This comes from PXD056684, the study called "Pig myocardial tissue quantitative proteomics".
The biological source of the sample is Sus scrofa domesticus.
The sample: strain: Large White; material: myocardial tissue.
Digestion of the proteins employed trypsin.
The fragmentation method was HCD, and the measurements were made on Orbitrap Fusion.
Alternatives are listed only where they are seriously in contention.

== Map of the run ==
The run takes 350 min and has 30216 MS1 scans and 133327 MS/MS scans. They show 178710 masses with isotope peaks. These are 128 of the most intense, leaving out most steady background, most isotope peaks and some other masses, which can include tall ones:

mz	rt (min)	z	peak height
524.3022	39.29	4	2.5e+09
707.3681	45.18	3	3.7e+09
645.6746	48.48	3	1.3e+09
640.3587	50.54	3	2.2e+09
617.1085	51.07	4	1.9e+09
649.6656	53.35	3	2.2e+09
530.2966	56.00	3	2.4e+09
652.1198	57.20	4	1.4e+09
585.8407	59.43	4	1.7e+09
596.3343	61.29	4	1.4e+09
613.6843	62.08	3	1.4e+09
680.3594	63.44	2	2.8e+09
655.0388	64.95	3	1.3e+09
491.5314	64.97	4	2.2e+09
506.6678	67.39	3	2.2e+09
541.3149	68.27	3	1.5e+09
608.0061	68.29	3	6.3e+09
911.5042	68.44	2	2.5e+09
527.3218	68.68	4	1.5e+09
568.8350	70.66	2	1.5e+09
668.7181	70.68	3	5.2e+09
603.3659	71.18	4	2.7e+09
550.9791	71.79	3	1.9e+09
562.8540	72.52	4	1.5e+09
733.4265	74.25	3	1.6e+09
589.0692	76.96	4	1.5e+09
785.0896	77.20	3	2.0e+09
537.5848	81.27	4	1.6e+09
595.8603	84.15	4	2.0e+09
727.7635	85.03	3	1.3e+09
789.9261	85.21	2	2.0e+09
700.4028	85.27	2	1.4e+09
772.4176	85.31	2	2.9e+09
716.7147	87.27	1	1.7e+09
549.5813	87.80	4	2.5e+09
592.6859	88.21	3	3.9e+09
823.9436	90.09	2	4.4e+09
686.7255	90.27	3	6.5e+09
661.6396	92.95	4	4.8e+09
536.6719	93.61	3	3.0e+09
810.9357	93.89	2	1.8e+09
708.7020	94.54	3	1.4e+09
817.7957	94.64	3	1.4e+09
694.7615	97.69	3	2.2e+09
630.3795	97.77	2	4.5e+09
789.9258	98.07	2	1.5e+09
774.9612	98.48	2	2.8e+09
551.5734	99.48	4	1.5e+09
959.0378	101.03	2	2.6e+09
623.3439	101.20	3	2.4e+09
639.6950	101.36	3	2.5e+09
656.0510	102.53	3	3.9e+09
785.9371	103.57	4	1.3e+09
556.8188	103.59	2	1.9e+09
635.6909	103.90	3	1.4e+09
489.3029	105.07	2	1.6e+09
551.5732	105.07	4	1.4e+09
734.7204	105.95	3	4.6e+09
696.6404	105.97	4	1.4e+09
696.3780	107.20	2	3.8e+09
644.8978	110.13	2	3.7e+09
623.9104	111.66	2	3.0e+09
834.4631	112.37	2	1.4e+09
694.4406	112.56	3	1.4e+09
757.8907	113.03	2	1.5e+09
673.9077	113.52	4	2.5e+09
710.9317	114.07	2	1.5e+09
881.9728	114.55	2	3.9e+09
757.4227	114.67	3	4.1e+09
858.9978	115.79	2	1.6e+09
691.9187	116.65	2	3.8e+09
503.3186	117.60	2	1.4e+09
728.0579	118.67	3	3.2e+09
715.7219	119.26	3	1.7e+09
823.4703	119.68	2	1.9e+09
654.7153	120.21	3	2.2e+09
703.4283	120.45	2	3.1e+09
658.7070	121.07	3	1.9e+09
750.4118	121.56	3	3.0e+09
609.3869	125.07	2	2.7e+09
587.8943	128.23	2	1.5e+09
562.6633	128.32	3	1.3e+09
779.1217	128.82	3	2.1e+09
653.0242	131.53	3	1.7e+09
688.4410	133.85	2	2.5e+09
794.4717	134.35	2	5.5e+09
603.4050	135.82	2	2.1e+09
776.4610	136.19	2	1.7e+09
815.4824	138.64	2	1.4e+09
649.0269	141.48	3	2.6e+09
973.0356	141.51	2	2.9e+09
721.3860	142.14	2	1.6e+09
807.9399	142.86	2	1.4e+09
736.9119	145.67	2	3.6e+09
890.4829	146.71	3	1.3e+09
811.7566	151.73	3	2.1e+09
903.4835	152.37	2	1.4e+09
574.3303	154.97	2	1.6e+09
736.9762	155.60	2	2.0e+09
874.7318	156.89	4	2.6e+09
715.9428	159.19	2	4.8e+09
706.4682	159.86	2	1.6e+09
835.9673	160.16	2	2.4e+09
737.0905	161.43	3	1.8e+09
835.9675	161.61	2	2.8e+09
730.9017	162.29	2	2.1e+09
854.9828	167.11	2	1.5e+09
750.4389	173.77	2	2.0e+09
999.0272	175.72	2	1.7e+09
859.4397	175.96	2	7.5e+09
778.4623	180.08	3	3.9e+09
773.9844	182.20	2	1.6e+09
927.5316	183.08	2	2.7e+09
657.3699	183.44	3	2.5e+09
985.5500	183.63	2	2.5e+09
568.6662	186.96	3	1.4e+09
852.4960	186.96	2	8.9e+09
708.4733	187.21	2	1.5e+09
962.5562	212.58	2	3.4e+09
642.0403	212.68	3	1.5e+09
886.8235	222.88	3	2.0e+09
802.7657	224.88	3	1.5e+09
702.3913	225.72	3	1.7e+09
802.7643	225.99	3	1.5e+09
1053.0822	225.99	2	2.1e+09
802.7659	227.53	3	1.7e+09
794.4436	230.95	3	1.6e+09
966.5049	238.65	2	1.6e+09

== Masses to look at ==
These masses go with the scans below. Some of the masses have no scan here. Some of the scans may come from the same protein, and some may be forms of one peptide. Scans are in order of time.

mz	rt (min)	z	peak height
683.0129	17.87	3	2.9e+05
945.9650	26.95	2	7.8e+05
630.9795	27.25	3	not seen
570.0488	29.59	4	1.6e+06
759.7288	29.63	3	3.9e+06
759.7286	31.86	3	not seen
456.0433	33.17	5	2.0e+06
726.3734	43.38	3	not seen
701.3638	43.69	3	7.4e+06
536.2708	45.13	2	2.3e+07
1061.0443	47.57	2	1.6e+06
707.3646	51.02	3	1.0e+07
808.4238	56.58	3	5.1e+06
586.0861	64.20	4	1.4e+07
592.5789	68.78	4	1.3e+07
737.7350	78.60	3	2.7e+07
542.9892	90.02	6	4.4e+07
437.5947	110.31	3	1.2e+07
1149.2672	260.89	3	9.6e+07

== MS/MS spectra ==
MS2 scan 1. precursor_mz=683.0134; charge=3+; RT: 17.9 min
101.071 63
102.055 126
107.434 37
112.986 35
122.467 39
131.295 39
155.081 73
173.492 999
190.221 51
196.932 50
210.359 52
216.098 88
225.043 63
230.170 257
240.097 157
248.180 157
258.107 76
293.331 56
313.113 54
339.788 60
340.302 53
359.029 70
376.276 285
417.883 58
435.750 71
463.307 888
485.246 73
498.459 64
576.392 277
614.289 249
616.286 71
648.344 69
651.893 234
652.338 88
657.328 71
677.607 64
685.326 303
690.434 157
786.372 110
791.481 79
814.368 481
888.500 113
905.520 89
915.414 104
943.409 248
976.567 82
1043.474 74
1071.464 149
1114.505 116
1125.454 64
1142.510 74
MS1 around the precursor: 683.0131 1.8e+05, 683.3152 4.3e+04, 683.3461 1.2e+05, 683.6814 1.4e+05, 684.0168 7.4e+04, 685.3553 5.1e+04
Call: RQAEEAEEQANTNLSK(+229.16) [confident, 99%]
Protein: Myosin-7 (MYH7, P79293)
Assignments:
* 376.276 = y1
* 463.307 = y2
* 576.392 = y3
* 690.434 = y4
* 791.481 = y5
* 905.520 = y6
* 976.567 = y7
* 485.246 = b4
* 614.289 = b5
* 685.326 = b6
* 814.368 = b7
* 943.409 = b8
* 1071.464 = b9
* 1142.510 = b10
* 888.500 = y6-NH3
* 657.328 = a6
* 786.372 = a7
* 915.414 = a8
* 1043.474 = a9
* 1114.505 = a10
* 216.098 = internal NT
* 240.097 = internal EQ-H2O
* 258.107 = internal EQ
* 101.071 = Imm-Q
* 102.055 = Imm-E
* 230.170 = tag ion

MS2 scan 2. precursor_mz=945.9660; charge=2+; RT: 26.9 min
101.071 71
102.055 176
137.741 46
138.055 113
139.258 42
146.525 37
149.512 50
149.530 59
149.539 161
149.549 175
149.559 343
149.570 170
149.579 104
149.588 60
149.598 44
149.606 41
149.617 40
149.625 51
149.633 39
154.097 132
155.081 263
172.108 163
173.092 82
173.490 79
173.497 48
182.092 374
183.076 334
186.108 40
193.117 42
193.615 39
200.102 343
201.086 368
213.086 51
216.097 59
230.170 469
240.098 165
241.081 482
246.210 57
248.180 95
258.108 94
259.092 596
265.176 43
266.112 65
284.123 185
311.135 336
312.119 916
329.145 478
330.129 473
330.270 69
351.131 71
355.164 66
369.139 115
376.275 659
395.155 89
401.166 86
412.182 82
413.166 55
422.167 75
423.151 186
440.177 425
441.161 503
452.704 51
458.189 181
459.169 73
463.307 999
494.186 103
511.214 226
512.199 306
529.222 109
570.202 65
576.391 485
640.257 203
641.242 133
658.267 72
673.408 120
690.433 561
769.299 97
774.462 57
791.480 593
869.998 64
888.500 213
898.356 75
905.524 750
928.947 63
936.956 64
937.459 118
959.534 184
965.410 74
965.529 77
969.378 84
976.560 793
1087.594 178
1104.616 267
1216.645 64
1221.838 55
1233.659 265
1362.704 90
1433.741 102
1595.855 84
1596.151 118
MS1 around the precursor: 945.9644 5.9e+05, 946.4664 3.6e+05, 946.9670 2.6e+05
Relative to scan 1, this peptide measures about 156.10 Da lighter. Shared peaks include that scan's y1, y2, y3, y4, y5, y6 and y7. Shifted by that mass: that scan's b4 to 329.145 (b3 here), b5 to 458.189 (b4 here), b6 to 529.222 (b5 here), b7 to 658.267 (b6 here).
Call: QAEEAEEQANTNLSK(+229.16) [confident, 99%]
Protein: Myosin-7 (MYH7, P79293)
Assignments:
* 376.275 = y1
* 463.307 = y2
* 576.391 = y3
* 690.433 = y4
* 791.480 = y5
* 905.524 = y6
* 976.560 = y7
* 1104.616 = y8
* 1233.659 = y9
* 1362.704 = y10
* 1433.741 = y11
* 200.102 = b2
* 329.145 = b3
* 458.189 = b4
* 529.222 = b5
* 658.267 = b6
* 673.408 = y4-NH3
* 774.462 = y5-NH3
* 888.500 = y6-NH3
* 959.534 = y7-NH3
* 1087.594 = y8-NH3
* 1216.645 = y9-NH3
* 182.092 = b2-H2O
* 183.076 = b2-NH3
* 311.135 = b3-H2O
* 312.119 = b3-NH3
* 440.177 = b4-H2O
* 441.161 = b4-NH3
* 511.214 = b5-H2O
* 512.199 = b5-NH3
* 640.257 = b6-H2O
* 641.242 = b6-NH3
* 769.299 = b7-H2O
* 969.378 = b9-NH3
* 101.071 = a1
* 172.108 = a2
* 936.956 = prec-H2O++
* 937.459 = prec-NH3++
* 173.092 = internal AE-CO
* 201.086 = internal AE
* 216.097 = internal NT
* 240.098 = internal EQ-H2O
* 241.081 = internal EE-H2O
* 258.108 = internal EQ
* 259.092 = internal EE
* 330.129 = internal AEE
* 401.166 = internal AEEA
* 459.169 = internal EEAE
* 102.055 = Imm-E
* 230.170 = tag ion

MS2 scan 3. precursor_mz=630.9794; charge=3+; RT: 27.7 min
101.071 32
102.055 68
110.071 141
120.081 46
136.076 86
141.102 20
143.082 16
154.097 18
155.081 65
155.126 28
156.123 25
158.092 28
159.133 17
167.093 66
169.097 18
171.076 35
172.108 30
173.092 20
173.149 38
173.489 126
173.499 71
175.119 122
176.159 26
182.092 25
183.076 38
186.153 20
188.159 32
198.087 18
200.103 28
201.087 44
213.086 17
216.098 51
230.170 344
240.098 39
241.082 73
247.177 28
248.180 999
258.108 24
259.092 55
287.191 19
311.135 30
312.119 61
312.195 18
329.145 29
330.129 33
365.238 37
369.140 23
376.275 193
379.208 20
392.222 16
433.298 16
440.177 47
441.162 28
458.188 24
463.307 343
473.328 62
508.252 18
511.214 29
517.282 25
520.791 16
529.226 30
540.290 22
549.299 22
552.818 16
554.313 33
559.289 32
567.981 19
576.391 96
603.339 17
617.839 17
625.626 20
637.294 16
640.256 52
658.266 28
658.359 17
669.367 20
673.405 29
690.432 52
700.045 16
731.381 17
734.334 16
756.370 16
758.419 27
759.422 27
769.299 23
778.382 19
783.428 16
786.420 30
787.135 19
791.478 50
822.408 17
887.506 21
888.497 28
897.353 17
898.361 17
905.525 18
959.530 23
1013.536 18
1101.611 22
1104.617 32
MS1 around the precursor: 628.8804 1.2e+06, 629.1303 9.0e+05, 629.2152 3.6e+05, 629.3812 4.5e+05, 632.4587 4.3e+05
The same neutral mass as scan 2, in a different charge state. Shared peaks include that scan's b6, y1, y2, y3, y4, y5, y6 and y8.
Call: QAEEAEEQANTNLSK(+229.16) [confident, 99%]
Protein: Myosin-7 (MYH7, P79293)
Assignments:
* 376.275 = y1
* 463.307 = y2
* 576.391 = y3
* 690.432 = y4
* 791.478 = y5
* 905.525 = y6
* 1104.617 = y8
* 552.818 = y8++
* 200.103 = b2
* 329.145 = b3
* 458.188 = b4
* 529.226 = b5
* 658.266 = b6
* 673.405 = y4-NH3
* 887.506 = y6-H2O
* 888.497 = y6-NH3
* 959.530 = y7-NH3
* 182.092 = b2-H2O
* 183.076 = b2-NH3
* 311.135 = b3-H2O
* 312.119 = b3-NH3
* 440.177 = b4-H2O
* 441.162 = b4-NH3
* 511.214 = b5-H2O
* 640.256 = b6-H2O
* 769.299 = b7-H2O
* 897.353 = b8-H2O
* 101.071 = a1
* 172.108 = a2
* 330.129 = internal AEE
* 102.055 = Imm-E
* 230.170 = tag ion
* 898.361 = b8-H2O isotope

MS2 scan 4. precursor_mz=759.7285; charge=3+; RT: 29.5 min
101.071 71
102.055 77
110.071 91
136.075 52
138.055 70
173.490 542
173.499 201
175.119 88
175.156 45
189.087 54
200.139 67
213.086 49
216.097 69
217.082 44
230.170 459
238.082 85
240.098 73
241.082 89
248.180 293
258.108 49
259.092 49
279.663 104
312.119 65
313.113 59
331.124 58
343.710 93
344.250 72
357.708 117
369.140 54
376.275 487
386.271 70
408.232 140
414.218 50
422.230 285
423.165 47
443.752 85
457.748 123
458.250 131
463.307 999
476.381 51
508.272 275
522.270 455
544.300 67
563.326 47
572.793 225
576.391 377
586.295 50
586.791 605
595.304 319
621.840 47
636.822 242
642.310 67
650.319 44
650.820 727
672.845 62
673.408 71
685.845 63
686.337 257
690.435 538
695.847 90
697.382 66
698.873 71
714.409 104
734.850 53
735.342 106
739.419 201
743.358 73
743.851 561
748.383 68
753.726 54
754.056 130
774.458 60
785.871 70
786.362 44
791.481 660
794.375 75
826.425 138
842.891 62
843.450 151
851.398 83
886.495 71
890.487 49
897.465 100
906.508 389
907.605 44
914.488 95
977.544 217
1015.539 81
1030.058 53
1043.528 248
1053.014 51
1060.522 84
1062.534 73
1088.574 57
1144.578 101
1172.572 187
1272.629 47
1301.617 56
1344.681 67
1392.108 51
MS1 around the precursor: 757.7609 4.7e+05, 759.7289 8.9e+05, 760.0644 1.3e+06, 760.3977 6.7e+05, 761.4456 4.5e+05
Relative to scan 1, this peptide measures about 230.15 Da heavier. The peaks in common include scan 1's y1, y2, y3, y4 and y5.
Call: (+229.16)-RQAEEAEEQAN(+0.98)TNLSK(+229.16) [confident, 99%]
Protein: Myosin-7 (MYH7, P79293)
Assignments:
* 376.275 = y1
* 463.307 = y2
* 576.391 = y3
* 690.435 = y4
* 791.481 = y5
* 906.508 = y6
* 977.544 = y7
* 386.271 = b1
* 714.409 = b4
* 357.708 = b4++
* 843.450 = b5
* 422.230 = b5++
* 914.488 = b6
* 457.748 = b6++
* 1043.528 = b7
* 522.270 = b7++
* 1172.572 = b8
* 586.791 = b8++
* 650.820 = b9++
* 686.337 = b10++
* 743.851 = b11++
* 794.375 = b12++
* 851.398 = b13++
* 673.408 = y4-NH3
* 774.458 = y5-NH3
* 1088.574 = y8-NH3
* 544.300 = y8-H2O++
* 697.382 = b4-NH3
* 826.425 = b5-NH3
* 897.465 = b6-NH3
* 642.310 = b9-NH3++
* 734.850 = b11-H2O++
* 735.342 = b11-NH3++
* 842.891 = b13-NH3++
* 886.495 = a6
* 1015.539 = a7
* 1144.578 = a8
* 753.726 = prec-H2O+++
* 754.056 = prec-NH3+++
* 189.087 = internal N(+0.98)T-CO
* 216.097 = internal TN
* 217.082 = internal N(+0.98)T
* 240.098 = internal EQ-H2O
* 241.082 = internal EE-H2O
* 258.108 = internal EQ
* 259.092 = internal EE
* 313.113 = internal N(+0.98)TN-H2O
* 331.124 = internal N(+0.98)TN
* 101.071 = Imm-Q
* 102.055 = Imm-E
* 230.170 = tag ion
* 458.250 = b6++ isotope

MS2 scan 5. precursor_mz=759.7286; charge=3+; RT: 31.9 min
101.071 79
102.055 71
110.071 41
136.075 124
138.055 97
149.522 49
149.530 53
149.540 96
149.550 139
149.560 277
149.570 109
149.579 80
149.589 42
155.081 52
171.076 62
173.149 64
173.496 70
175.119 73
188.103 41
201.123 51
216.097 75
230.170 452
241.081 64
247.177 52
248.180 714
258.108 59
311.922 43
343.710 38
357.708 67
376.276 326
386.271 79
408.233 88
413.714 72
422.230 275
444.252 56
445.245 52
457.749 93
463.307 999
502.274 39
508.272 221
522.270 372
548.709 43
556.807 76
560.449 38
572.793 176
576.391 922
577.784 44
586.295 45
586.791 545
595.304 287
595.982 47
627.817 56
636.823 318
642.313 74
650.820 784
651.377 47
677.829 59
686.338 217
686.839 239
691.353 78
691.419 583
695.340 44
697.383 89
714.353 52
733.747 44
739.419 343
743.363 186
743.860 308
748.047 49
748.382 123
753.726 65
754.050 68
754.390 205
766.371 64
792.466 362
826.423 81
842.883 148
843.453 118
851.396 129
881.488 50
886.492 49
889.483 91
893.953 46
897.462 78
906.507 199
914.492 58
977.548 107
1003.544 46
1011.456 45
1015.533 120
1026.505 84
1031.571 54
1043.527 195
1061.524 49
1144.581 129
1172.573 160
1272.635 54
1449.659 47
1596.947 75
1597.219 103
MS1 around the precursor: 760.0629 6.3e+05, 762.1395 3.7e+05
Same precursor as scan 4, but 2 min later. A modification may sit on another residue here, which would move the fragments between the two sites. The peaks in common include scan 4's b9++, b10++, b13++, y1, y2, y3, y6 and y7.
Call: (+229.16)-RQAEEAEEQANTN(+0.98)LSK(+229.16) [confident, 99%]
Protein: Myosin-7 (MYH7, P79293)
Assignments:
* 376.276 = y1
* 463.307 = y2
* 576.391 = y3
* 691.419 = y4
* 792.466 = y5
* 906.507 = y6
* 977.548 = y7
* 386.271 = b1
* 357.708 = b4++
* 843.453 = b5
* 422.230 = b5++
* 914.492 = b6
* 457.749 = b6++
* 1043.527 = b7
* 522.270 = b7++
* 1172.573 = b8
* 586.791 = b8++
* 650.820 = b9++
* 686.338 = b10++
* 743.363 = b11++
* 851.396 = b13++
* 889.483 = y6-NH3
* 445.245 = y6-NH3++
* 697.383 = b4-NH3
* 826.423 = b5-NH3
* 413.714 = b5-NH3++
* 897.462 = b6-NH3
* 1026.505 = b7-NH3
* 577.784 = b8-H2O++
* 677.829 = b10-NH3++
* 842.883 = b13-NH3++
* 886.492 = a6
* 1015.533 = a7
* 1144.581 = a8
* 753.726 = prec-H2O+++
* 754.050 = prec-NH3+++
* 188.103 = internal NT-CO
* 201.123 = internal LS
* 216.097 = internal NT
* 258.108 = internal EQ
* 101.071 = Imm-Q
* 102.055 = Imm-E
* 230.170 = tag ion
* 686.839 = b10++ isotope
* 743.860 = b11++ isotope

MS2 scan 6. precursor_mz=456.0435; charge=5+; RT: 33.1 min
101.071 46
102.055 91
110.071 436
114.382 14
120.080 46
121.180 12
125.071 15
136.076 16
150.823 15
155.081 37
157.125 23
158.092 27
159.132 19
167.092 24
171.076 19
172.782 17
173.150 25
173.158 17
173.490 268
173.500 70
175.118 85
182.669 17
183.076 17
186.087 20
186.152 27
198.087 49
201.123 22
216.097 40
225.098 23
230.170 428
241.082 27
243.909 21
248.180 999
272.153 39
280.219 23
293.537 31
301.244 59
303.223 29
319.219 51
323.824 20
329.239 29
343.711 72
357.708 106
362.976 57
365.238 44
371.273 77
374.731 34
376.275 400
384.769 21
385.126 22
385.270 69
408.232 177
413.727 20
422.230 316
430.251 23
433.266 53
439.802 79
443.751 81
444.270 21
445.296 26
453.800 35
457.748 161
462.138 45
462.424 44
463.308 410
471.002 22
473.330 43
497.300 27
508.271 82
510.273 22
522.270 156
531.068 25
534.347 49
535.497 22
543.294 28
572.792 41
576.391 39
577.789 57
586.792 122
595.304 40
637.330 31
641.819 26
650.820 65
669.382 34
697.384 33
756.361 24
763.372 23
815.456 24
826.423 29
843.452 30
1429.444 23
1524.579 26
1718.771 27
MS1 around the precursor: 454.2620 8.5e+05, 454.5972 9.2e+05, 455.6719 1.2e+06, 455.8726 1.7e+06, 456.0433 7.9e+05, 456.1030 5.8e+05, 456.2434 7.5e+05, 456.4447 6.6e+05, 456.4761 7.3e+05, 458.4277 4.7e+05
Relative to scan 1, this peptide measures about 229.16 Da heavier. Shared peaks include scan 1's y1, y2 and y3. Shifted by that mass: scan 1's b5 to 843.452.
Call: (+229.16)-RQAEEAEEQANTNLSK(+229.16) [confident, 99%]
Protein: Myosin-7 (MYH7, P79293)
Assignments:
* 376.275 = y1
* 463.308 = y2
* 576.391 = y3
* 357.708 = b4++
* 843.452 = b5
* 422.230 = b5++
* 457.748 = b6++
* 522.270 = b7++
* 586.792 = b8++
* 650.820 = b9++
* 445.296 = y2-H2O
* 497.300 = b2-NH3
* 697.384 = b4-NH3
* 826.423 = b5-NH3
* 577.789 = b8-H2O++
* 641.819 = b9-H2O++
* 815.456 = a5
* 101.071 = Imm-Q
* 102.055 = Imm-E
* 230.170 = tag ion

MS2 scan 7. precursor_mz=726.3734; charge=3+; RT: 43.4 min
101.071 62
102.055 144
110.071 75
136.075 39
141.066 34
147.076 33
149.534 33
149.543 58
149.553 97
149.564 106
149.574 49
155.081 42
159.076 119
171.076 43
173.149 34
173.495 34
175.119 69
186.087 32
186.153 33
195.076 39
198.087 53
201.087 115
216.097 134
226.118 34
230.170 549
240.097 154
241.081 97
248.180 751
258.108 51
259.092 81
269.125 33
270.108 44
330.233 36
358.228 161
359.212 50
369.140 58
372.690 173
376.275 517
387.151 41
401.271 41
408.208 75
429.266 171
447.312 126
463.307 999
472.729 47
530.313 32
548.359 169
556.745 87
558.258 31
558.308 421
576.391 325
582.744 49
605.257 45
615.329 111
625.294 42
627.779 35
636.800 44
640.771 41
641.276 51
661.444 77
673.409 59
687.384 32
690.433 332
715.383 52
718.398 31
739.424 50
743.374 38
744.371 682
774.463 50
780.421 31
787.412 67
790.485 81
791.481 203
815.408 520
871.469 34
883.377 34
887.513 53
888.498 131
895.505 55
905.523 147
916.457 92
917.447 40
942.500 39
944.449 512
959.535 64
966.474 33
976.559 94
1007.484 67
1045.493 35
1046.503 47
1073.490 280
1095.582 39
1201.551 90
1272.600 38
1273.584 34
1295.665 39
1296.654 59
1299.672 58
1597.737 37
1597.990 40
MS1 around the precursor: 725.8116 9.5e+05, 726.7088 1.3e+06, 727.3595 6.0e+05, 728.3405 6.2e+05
Compared with scan 2, the neutral mass is about 286.18 Da heavier. Shared peaks include scan 2's y1, y2, y3, y4, y5, y6 and y7. Shifted by that mass: scan 2's b4 to 744.371, b5 to 815.408, b6 to 944.449.
Call: (+229.16)-QAEE(+57.02)AEEQANTNLSK(+229.16) [leaning, 65%]; alternatively (+229.16)-QAE(+57.02)EAEEQANTNLSK(+229.16) [doubtful, 10%]
Protein: Myosin-7 (MYH7, P79293), if the peptide is right
Assignments under the best match:
* 376.275 = y1
* 463.307 = y2
* 576.391 = y3
* 690.433 = y4
* 791.481 = y5
* 905.523 = y6
* 976.559 = y7
* 358.228 = b1
* 429.266 = b2
* 558.308 = b3
* 744.371 = b4
* 815.408 = b5
* 944.449 = b6
* 1073.490 = b7
* 1201.551 = b8
* 673.409 = y4-NH3
* 887.513 = y6-H2O
* 888.498 = y6-NH3
* 959.535 = y7-NH3
* 330.233 = a1
* 401.271 = a2
* 530.313 = a3
* 787.412 = a5
* 916.457 = a6
* 1045.493 = a7
* 186.087 = internal AN
* 198.087 = internal NT-H2O
* 201.087 = internal AE
* 216.097 = internal NT
* 240.097 = internal E(+57.02)A-H2O
* 241.081 = internal EE-H2O
* 258.108 = internal E(+57.02)A
* 259.092 = internal EE
* 369.140 = internal AEE(+57.02)-H2O
* 387.151 = internal AEE(+57.02)
* 101.071 = Imm-Q
* 102.055 = Imm-E
* 230.170 = tag ion

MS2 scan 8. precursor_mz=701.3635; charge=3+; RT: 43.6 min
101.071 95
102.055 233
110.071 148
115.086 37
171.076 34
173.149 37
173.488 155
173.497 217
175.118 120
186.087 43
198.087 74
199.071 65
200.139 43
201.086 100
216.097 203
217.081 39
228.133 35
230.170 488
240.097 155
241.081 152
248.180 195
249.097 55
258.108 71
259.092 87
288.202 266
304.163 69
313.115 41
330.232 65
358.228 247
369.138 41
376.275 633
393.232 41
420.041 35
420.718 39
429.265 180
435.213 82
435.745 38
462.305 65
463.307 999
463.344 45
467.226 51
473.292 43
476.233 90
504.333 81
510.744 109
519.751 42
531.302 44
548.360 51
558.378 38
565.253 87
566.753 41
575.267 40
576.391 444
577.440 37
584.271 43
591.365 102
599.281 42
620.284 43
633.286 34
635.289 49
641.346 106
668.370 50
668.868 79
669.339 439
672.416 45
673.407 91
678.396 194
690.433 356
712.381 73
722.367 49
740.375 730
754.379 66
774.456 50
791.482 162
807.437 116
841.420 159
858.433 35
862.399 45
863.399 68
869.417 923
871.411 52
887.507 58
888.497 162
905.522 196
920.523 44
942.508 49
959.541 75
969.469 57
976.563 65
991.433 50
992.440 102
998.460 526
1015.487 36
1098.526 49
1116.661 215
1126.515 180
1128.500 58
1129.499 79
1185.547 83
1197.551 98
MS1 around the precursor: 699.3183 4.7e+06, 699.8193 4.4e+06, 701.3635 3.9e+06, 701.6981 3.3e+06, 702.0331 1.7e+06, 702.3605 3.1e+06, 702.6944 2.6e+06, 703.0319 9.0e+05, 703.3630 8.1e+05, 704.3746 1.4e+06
Call: (+229.16)-QAE(-18.01)EAEEQANTNLSK(+229.16) [tentative, 45%]; alternatively (+229.16)-QAEE(-18.01)AEEQANTNLSK(+229.16) [tentative, 45%]
Protein: Myosin-7 (MYH7, P79293)
Assignments under the best match:
* 376.275 = y1
* 463.307 = y2
* 576.391 = y3
* 690.433 = y4
* 791.482 = y5
* 905.522 = y6
* 976.563 = y7
* 358.228 = b1
* 429.265 = b2
* 669.339 = b4
* 740.375 = b5
* 869.417 = b6
* 998.460 = b7
* 1126.515 = b8
* 1197.551 = b9
* 558.378 = y3-H2O
* 673.407 = y4-NH3
* 774.456 = y5-NH3
* 887.507 = y6-H2O
* 888.497 = y6-NH3
* 959.541 = y7-NH3
* 722.367 = b5-H2O
* 330.232 = a1
* 641.346 = a4
* 712.381 = a5
* 841.420 = a6
* 1098.526 = a8
* 186.087 = internal AN
* 198.087 = internal NT-H2O
* 200.139 = internal NL-CO
* 201.086 = internal EA
* 216.097 = internal NT
* 228.133 = internal NL
* 240.097 = internal EQ-H2O
* 241.081 = internal E(-18.01)E
* 258.108 = internal EQ
* 259.092 = internal EE
* 101.071 = Imm-Q
* 102.055 = Imm-E
* 230.170 = tag ion

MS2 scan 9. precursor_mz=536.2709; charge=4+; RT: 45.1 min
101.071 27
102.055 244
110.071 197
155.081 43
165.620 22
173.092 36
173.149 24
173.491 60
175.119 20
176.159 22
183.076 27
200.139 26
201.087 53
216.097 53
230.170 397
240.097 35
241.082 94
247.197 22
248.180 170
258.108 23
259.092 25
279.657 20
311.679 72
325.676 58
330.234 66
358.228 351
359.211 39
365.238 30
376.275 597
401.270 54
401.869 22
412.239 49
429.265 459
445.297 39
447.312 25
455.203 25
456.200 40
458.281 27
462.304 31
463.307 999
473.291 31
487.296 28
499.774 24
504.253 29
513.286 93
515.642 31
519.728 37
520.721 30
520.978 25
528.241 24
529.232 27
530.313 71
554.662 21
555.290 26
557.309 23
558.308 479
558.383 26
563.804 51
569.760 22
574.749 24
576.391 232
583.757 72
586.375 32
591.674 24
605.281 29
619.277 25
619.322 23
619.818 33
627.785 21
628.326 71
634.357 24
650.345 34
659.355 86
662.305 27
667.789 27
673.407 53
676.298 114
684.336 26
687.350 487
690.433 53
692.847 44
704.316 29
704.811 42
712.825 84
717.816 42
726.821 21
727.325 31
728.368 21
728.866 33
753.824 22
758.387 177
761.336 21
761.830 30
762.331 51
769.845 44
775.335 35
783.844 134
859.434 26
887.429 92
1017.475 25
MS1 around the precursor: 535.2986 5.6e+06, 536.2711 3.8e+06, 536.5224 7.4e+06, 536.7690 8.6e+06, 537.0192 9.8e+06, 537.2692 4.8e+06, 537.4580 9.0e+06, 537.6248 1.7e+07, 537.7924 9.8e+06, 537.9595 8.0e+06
Call: none found

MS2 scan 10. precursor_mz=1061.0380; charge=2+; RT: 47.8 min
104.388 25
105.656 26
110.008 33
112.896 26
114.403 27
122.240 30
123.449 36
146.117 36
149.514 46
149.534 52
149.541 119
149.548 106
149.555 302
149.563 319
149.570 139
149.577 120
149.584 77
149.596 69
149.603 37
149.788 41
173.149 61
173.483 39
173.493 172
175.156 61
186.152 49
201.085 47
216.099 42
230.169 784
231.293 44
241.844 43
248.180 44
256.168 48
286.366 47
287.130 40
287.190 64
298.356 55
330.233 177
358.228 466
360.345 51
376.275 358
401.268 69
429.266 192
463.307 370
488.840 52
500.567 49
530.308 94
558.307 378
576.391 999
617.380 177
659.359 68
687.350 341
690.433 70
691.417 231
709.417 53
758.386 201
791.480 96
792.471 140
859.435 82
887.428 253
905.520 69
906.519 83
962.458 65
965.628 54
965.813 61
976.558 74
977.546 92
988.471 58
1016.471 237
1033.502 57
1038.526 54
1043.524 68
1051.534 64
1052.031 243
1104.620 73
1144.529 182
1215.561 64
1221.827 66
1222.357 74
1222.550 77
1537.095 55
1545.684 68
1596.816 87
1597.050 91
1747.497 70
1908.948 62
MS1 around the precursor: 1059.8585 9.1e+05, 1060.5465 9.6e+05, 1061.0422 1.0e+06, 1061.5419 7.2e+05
Compared with scan 4, the neutral mass is about 156.10 Da lighter. The peaks in common include that scan's y1, y2, y3 and y7. Moved by the same mass: that scan's b4 to 558.307 (b3 here), b5 to 687.350 (b4 here), b6 to 758.386 (b5 here), b7 to 887.428 (b6 here), b8 to 1016.471 (b7 here).
Call: (+229.16)-QAEEAEEQANTN(+0.98)LSK(+229.16) [fairly confident, 95%]
Protein: Myosin-7 (MYH7, P79293)
Assignments:
* 376.275 = y1
* 463.307 = y2
* 576.391 = y3
* 691.417 = y4
* 792.471 = y5
* 977.546 = y7
* 358.228 = b1
* 429.266 = b2
* 558.307 = b3
* 687.350 = b4
* 758.386 = b5
* 887.428 = b6
* 1016.471 = b7
* 1144.529 = b8
* 1215.561 = b9
* 1545.684 = b12
* 330.233 = a1
* 401.268 = a2
* 530.308 = a3
* 659.359 = a4
* 859.435 = a6
* 988.471 = a7
* 1052.031 = prec-H2O++
* 201.085 = internal AE
* 216.099 = internal NT
* 230.169 = tag ion

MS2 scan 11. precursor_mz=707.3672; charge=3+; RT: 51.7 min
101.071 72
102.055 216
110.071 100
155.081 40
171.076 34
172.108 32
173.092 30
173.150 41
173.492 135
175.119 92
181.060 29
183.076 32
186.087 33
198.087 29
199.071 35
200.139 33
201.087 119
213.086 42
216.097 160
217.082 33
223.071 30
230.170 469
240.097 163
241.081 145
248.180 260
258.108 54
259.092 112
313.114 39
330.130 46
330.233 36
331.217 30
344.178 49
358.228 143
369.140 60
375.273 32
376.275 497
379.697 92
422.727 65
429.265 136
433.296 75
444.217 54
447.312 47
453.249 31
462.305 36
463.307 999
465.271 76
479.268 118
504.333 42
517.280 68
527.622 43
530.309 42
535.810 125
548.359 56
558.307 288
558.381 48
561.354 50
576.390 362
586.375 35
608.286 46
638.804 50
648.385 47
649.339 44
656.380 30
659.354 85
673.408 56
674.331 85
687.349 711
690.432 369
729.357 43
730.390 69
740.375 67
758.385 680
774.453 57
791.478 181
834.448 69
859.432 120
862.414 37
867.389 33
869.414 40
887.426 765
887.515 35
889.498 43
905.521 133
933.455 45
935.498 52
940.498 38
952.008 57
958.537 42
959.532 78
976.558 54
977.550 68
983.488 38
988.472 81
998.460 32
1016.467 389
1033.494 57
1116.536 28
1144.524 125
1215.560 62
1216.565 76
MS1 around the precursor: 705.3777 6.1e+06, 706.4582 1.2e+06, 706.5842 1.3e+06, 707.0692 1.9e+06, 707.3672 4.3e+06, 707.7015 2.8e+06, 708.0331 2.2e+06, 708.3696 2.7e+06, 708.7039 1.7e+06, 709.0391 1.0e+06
Compared with scan 2, this peptide measures about 229.16 Da heavier. The peaks in common include scan 2's y1, y2, y3, y4, y5, y6 and y7. Moved by the same mass: scan 2's b2 to 429.265, b3 to 558.307, b4 to 687.349, b5 to 758.385, b6 to 887.426.
Call: (+229.16)-QAEEAEEQANTNLSK(+229.16) [confident, 99%]
Protein: Myosin-7 (MYH7, P79293)
Assignments:
* 376.275 = y1
* 463.307 = y2
* 576.390 = y3
* 690.432 = y4
* 791.478 = y5
* 905.521 = y6
* 976.558 = y7
* 358.228 = b1
* 429.265 = b2
* 558.307 = b3
* 687.349 = b4
* 758.385 = b5
* 887.426 = b6
* 1016.467 = b7
* 1144.524 = b8
* 1215.560 = b9
* 558.381 = y3-H2O
* 673.408 = y4-NH3
* 774.453 = y5-NH3
* 887.515 = y6-H2O
* 959.532 = y7-NH3
* 740.375 = b5-H2O
* 869.414 = b6-H2O
* 998.460 = b7-H2O
* 330.233 = a1
* 530.309 = a3
* 659.354 = a4
* 730.390 = a5
* 859.432 = a6
* 988.472 = a7
* 1116.536 = a8
* 173.092 = internal AE-CO
* 183.076 = internal AE-H2O
* 186.087 = internal AN
* 198.087 = internal NT-H2O
* 201.087 = internal AE
* 216.097 = internal NT
* 240.097 = internal EQ-H2O
* 241.081 = internal EE-H2O
* 258.108 = internal EQ
* 259.092 = internal EE
* 330.130 = internal AEE
* 101.071 = Imm-Q
* 102.055 = Imm-E
* 230.170 = tag ion
* 1216.565 = b9 isotope

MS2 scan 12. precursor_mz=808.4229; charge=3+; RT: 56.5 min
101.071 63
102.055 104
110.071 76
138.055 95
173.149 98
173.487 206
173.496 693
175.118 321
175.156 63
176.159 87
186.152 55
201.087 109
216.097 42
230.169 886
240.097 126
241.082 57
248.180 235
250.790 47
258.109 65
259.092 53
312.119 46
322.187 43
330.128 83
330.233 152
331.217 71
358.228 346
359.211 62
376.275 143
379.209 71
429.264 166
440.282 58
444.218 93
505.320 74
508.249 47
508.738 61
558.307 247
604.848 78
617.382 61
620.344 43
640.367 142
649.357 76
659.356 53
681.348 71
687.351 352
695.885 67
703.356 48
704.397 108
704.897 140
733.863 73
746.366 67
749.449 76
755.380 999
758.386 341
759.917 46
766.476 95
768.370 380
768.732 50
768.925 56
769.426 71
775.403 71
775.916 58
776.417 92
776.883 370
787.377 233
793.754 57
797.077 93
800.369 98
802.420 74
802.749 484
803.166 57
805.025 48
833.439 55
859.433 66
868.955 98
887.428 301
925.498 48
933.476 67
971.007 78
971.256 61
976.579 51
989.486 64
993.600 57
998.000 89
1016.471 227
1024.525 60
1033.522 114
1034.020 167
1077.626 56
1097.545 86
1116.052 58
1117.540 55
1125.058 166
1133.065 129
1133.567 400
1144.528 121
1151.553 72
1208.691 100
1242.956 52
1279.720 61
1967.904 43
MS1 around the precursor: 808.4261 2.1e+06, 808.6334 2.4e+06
Compared with scan 11, the neutral mass is about 303.17 Da heavier. Shared peaks include scan 11's b1, b2, b3, b4, b5, b6, b7 and b8. Moved by the same mass: scan 11's y2 to 766.476 (y4 here), y4 to 993.600 (y6 here), y6 to 1208.691 (y8 here), y7 to 1279.720 (y9 here).
Call: (+229.16)-QAEEAEEQANTNLSK(+229.16)FR [confident, 99%]
Protein: Myosin-7 (MYH7, P79293)
Assignments:
* 175.118 = y1
* 322.187 = y2
* 766.476 = y4
* 440.282 = y5++
* 993.600 = y6
* 1208.691 = y8
* 604.848 = y8++
* 1279.720 = y9
* 640.367 = y9++
* 704.397 = y10++
* 768.925 = y11++
* 833.439 = y12++
* 868.955 = y13++
* 933.476 = y14++
* 998.000 = y15++
* 1033.522 = y16++
* 358.228 = b1
* 429.264 = b2
* 558.307 = b3
* 687.351 = b4
* 758.386 = b5
* 887.428 = b6
* 1016.471 = b7
* 1144.528 = b8
* 749.449 = y4-NH3
* 976.579 = y6-NH3
* 1077.626 = y7-NH3
* 695.885 = y10-NH3++
* 759.917 = y11-H2O++
* 989.486 = y15-NH3++
* 330.233 = a1
* 659.356 = a4
* 859.433 = a6
* 802.420 = prec-H2O+++
* 802.749 = prec-NH3+++
* 312.119 = internal AEE-H2O
* 330.128 = internal AEE
* 101.071 = Imm-Q
* 102.055 = Imm-E
* 230.169 = tag ion
* 704.897 = y10++ isotope
* 769.426 = y11++ isotope
* 1034.020 = y16++ isotope

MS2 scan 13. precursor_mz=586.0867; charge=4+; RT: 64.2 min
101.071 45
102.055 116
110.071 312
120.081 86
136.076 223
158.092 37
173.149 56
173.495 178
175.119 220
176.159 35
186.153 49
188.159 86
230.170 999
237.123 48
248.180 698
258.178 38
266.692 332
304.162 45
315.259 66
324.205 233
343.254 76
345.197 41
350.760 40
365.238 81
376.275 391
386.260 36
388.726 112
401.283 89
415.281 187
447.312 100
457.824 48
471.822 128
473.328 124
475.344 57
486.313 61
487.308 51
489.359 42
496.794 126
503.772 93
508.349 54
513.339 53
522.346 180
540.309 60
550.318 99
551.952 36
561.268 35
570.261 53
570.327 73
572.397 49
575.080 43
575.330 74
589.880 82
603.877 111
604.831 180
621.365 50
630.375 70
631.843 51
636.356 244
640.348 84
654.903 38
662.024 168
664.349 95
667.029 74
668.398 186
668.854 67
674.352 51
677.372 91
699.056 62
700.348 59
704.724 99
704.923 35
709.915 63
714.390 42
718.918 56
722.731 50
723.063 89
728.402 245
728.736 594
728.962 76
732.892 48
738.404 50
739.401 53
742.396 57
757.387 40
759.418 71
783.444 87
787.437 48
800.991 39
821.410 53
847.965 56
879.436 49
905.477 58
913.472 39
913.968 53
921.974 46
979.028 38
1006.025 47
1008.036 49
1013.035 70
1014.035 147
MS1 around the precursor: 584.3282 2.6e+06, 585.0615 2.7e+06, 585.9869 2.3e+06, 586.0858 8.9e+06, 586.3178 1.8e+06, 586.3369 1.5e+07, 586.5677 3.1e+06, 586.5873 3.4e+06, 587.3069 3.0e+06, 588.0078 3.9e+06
Call: (+229.16)-IK(+229.16)ELTYQ(+0.98)TEEDRK(+229.16) [confident, 99%]
Protein: Myosin-7 (MYH7, P79293)
Assignments:
* 376.275 = y1
* 266.692 = y2++
* 324.205 = y3++
* 388.726 = y4++
* 503.772 = y6++
* 700.348 = y9++
* 821.410 = y11++
* 667.029 = y12+++
* 343.254 = b1
* 350.760 = b2++
* 415.281 = b3++
* 471.822 = b4++
* 522.346 = b5++
* 603.877 = b6++
* 668.398 = b7++
* 718.918 = b8++
* 783.444 = b9++
* 847.965 = b10++
* 258.178 = y2-NH3++
* 630.375 = y3-NH3
* 759.418 = y4-NH3
* 513.339 = b5-H2O++
* 709.915 = b8-H2O++
* 315.259 = a1
* 102.055 = Imm-E
* 136.076 = Imm-Y
* 230.170 = tag ion

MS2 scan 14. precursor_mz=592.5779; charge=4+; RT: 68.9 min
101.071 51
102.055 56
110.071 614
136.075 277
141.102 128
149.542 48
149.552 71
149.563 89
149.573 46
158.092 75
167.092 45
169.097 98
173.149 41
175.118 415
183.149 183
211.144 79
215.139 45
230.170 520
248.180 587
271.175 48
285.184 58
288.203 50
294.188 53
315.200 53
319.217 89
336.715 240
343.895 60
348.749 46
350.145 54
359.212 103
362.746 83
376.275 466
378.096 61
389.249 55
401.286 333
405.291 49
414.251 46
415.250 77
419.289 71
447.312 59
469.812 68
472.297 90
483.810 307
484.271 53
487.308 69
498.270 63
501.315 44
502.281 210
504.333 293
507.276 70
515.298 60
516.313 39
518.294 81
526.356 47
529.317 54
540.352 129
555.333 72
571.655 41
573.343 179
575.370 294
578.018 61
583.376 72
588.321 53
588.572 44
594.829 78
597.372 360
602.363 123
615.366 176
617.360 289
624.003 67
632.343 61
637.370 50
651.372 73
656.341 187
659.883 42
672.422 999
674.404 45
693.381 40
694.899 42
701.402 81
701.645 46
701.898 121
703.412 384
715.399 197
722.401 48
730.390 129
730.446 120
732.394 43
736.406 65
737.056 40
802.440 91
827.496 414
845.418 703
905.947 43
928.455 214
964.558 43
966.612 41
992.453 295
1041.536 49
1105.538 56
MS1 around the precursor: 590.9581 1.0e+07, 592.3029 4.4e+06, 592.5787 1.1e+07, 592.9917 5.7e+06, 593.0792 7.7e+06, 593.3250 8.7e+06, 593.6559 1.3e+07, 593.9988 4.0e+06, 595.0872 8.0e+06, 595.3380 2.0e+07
Call: (+229.16)-ELTYQTEEDRK(+229.16)N(+0.98)ILR [tentative, 50%]; alternatively (+229.16)-ELTYQTEEDRK(+229.16)N(+0.98)LLR [tentative, 50%]
Protein: Myosin-7 (MYH7, P79293) (or a close relative)
Assignments under the best match:
* 175.118 = y1
* 288.203 = y2
* 401.286 = y3
* 516.313 = y4
* 343.895 = y6+++
* 637.370 = y8++
* 701.898 = y9++
* 359.212 = b1
* 472.297 = b2
* 573.343 = b3
* 736.406 = b4
* 656.341 = b12+++
* 158.092 = y1-NH3
* 271.175 = y2-NH3
* 693.381 = y9-NH3++
* 555.333 = b3-H2O
* 588.321 = prec-NH3++++
* 101.071 = Imm-Q
* 102.055 = Imm-E
* 136.075 = Imm-Y
* 230.170 = tag ion
* 588.572 = prec-NH3++++ isotope

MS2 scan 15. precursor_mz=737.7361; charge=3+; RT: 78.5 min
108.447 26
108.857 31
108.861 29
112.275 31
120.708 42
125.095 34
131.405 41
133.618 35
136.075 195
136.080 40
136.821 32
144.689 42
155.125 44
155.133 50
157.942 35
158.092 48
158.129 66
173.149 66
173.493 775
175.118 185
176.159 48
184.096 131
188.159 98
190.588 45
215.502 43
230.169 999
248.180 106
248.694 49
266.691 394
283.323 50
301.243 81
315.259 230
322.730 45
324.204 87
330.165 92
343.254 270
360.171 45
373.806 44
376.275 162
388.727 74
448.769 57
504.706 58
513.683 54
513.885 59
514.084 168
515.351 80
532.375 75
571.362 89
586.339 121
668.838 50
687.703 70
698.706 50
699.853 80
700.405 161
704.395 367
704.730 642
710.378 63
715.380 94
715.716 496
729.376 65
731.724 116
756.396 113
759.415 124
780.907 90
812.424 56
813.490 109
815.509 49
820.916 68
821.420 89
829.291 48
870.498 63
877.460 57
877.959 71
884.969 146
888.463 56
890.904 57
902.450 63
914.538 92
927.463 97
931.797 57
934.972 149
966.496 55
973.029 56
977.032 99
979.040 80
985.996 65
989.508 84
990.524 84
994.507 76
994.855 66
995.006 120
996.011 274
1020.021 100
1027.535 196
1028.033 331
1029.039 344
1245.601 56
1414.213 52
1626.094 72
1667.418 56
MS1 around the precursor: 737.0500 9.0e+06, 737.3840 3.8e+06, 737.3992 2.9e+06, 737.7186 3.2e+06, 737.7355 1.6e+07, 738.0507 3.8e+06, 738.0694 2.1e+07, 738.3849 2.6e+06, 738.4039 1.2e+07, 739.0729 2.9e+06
Relative to scan 13, the neutral mass is about 130.13 Da lighter. The peaks in common include that scan's b1, y1, y2++, y3++ and y4++.
Call: (+229.16)-IK(+100.02)ELTYQTEEDRK(+229.16) [fairly confident, 90%]
Protein: Myosin-7 (MYH7, P79293)
Assignments:
* 376.275 = y1
* 532.375 = y2
* 266.691 = y2++
* 324.204 = y3++
* 388.727 = y4++
* 699.853 = y9++
* 756.396 = y10++
* 820.916 = y11++
* 934.972 = y12++
* 343.254 = b1
* 571.362 = b2
* 700.405 = b3
* 813.490 = b4
* 914.538 = b5
* 515.351 = y2-NH3
* 759.415 = y4-NH3
* 888.463 = y5-NH3
* 989.508 = y6-NH3
* 448.769 = b5-H2O++
* 315.259 = a1
* 731.724 = prec-H2O+++
* 136.075 = Imm-Y
* 230.169 = tag ion
* 821.420 = y11++ isotope

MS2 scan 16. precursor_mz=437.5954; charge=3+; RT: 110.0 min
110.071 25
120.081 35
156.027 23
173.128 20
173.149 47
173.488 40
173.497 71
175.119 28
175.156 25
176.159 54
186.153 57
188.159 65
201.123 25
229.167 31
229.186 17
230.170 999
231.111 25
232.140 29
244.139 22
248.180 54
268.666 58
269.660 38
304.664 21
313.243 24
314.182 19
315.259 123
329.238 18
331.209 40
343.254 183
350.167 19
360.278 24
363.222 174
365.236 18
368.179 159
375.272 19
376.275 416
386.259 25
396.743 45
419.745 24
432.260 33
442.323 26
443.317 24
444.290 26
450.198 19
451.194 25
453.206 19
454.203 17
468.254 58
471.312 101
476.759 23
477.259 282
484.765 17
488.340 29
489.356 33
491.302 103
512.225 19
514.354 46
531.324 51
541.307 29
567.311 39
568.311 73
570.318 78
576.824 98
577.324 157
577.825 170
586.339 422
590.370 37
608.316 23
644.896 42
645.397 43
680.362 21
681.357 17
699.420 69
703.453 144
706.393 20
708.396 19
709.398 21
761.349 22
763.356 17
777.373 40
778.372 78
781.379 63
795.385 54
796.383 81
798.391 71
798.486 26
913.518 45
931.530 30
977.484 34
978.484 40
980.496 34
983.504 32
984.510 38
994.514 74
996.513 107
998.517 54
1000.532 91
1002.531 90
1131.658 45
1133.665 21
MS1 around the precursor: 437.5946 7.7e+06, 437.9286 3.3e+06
Call: (+229.16)-LQDLVDK(+229.16) with a sodium ion in place of a proton (+21.982 Da); the site is not settled [fairly confident, 90%]
Protein: Myosin-7 (MYH7, P79293) (or a close relative)
Assignments:
* 376.275 = y1
* 491.302 = y2
* 590.370 = y3
* 703.453 = y4
* 484.765 = y6++
* 343.254 = b1
* 471.312 = b2
* 608.316 = b3
* 315.259 = a1
* 443.317 = a2
* 230.170 = tag ion

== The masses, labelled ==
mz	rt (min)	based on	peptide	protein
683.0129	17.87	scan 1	RQAEEAEEQANTNLSK(+229.16)	MYH7
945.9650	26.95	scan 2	QAEEAEEQANTNLSK(+229.16)	MYH7
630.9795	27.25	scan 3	QAEEAEEQANTNLSK(+229.16)	MYH7
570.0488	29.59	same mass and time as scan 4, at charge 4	(+229.16)-RQAEEAEEQAN(+0.98)TNLSK(+229.16)	MYH7
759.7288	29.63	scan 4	(+229.16)-RQAEEAEEQAN(+0.98)TNLSK(+229.16)	MYH7
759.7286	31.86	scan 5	(+229.16)-RQAEEAEEQANTN(+0.98)LSK(+229.16)	MYH7
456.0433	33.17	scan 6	(+229.16)-RQAEEAEEQANTNLSK(+229.16)	MYH7
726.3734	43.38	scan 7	(+229.16)-QAEE(+57.02)AEEQANTNLSK(+229.16) (uncertain)	MYH7, if the peptide is right
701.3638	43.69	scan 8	(+229.16)-QAE(-18.01)EAEEQANTNLSK(+229.16) (site uncertain)	MYH7
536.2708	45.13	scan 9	unknown	-
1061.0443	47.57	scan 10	(+229.16)-QAEEAEEQANTN(+0.98)LSK(+229.16)	MYH7
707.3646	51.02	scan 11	(+229.16)-QAEEAEEQANTNLSK(+229.16)	MYH7
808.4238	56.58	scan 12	(+229.16)-QAEEAEEQANTNLSK(+229.16)FR	MYH7
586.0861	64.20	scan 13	(+229.16)-IK(+229.16)ELTYQ(+0.98)TEEDRK(+229.16)	MYH7
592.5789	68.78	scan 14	(+229.16)-ELTYQTEEDRK(+229.16)N(+0.98)ILR (I or L uncertain)	MYH7 (or a close relative)
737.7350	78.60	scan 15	(+229.16)-IK(+100.02)ELTYQTEEDRK(+229.16)	MYH7
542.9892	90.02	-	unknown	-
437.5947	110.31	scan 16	(+229.16)-LQDLVDK(+229.16), carrying a sodium ion in place of a proton (+21.982 Da) at an undetermined site	MYH7 (or a close relative)
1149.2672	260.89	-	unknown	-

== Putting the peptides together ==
- Scans 1, 2, 3, 4, 5, 6, 8, 10, 11, 12, 13, 14, 15 and 16: 6 peptides of Myosin-7 (MYH7, P79293). These scans cover residues 1847-1870 and 1880-1897 of its 1935 residues. 2 of the peptides could also come from a close relative. Scan 7 may belong here too.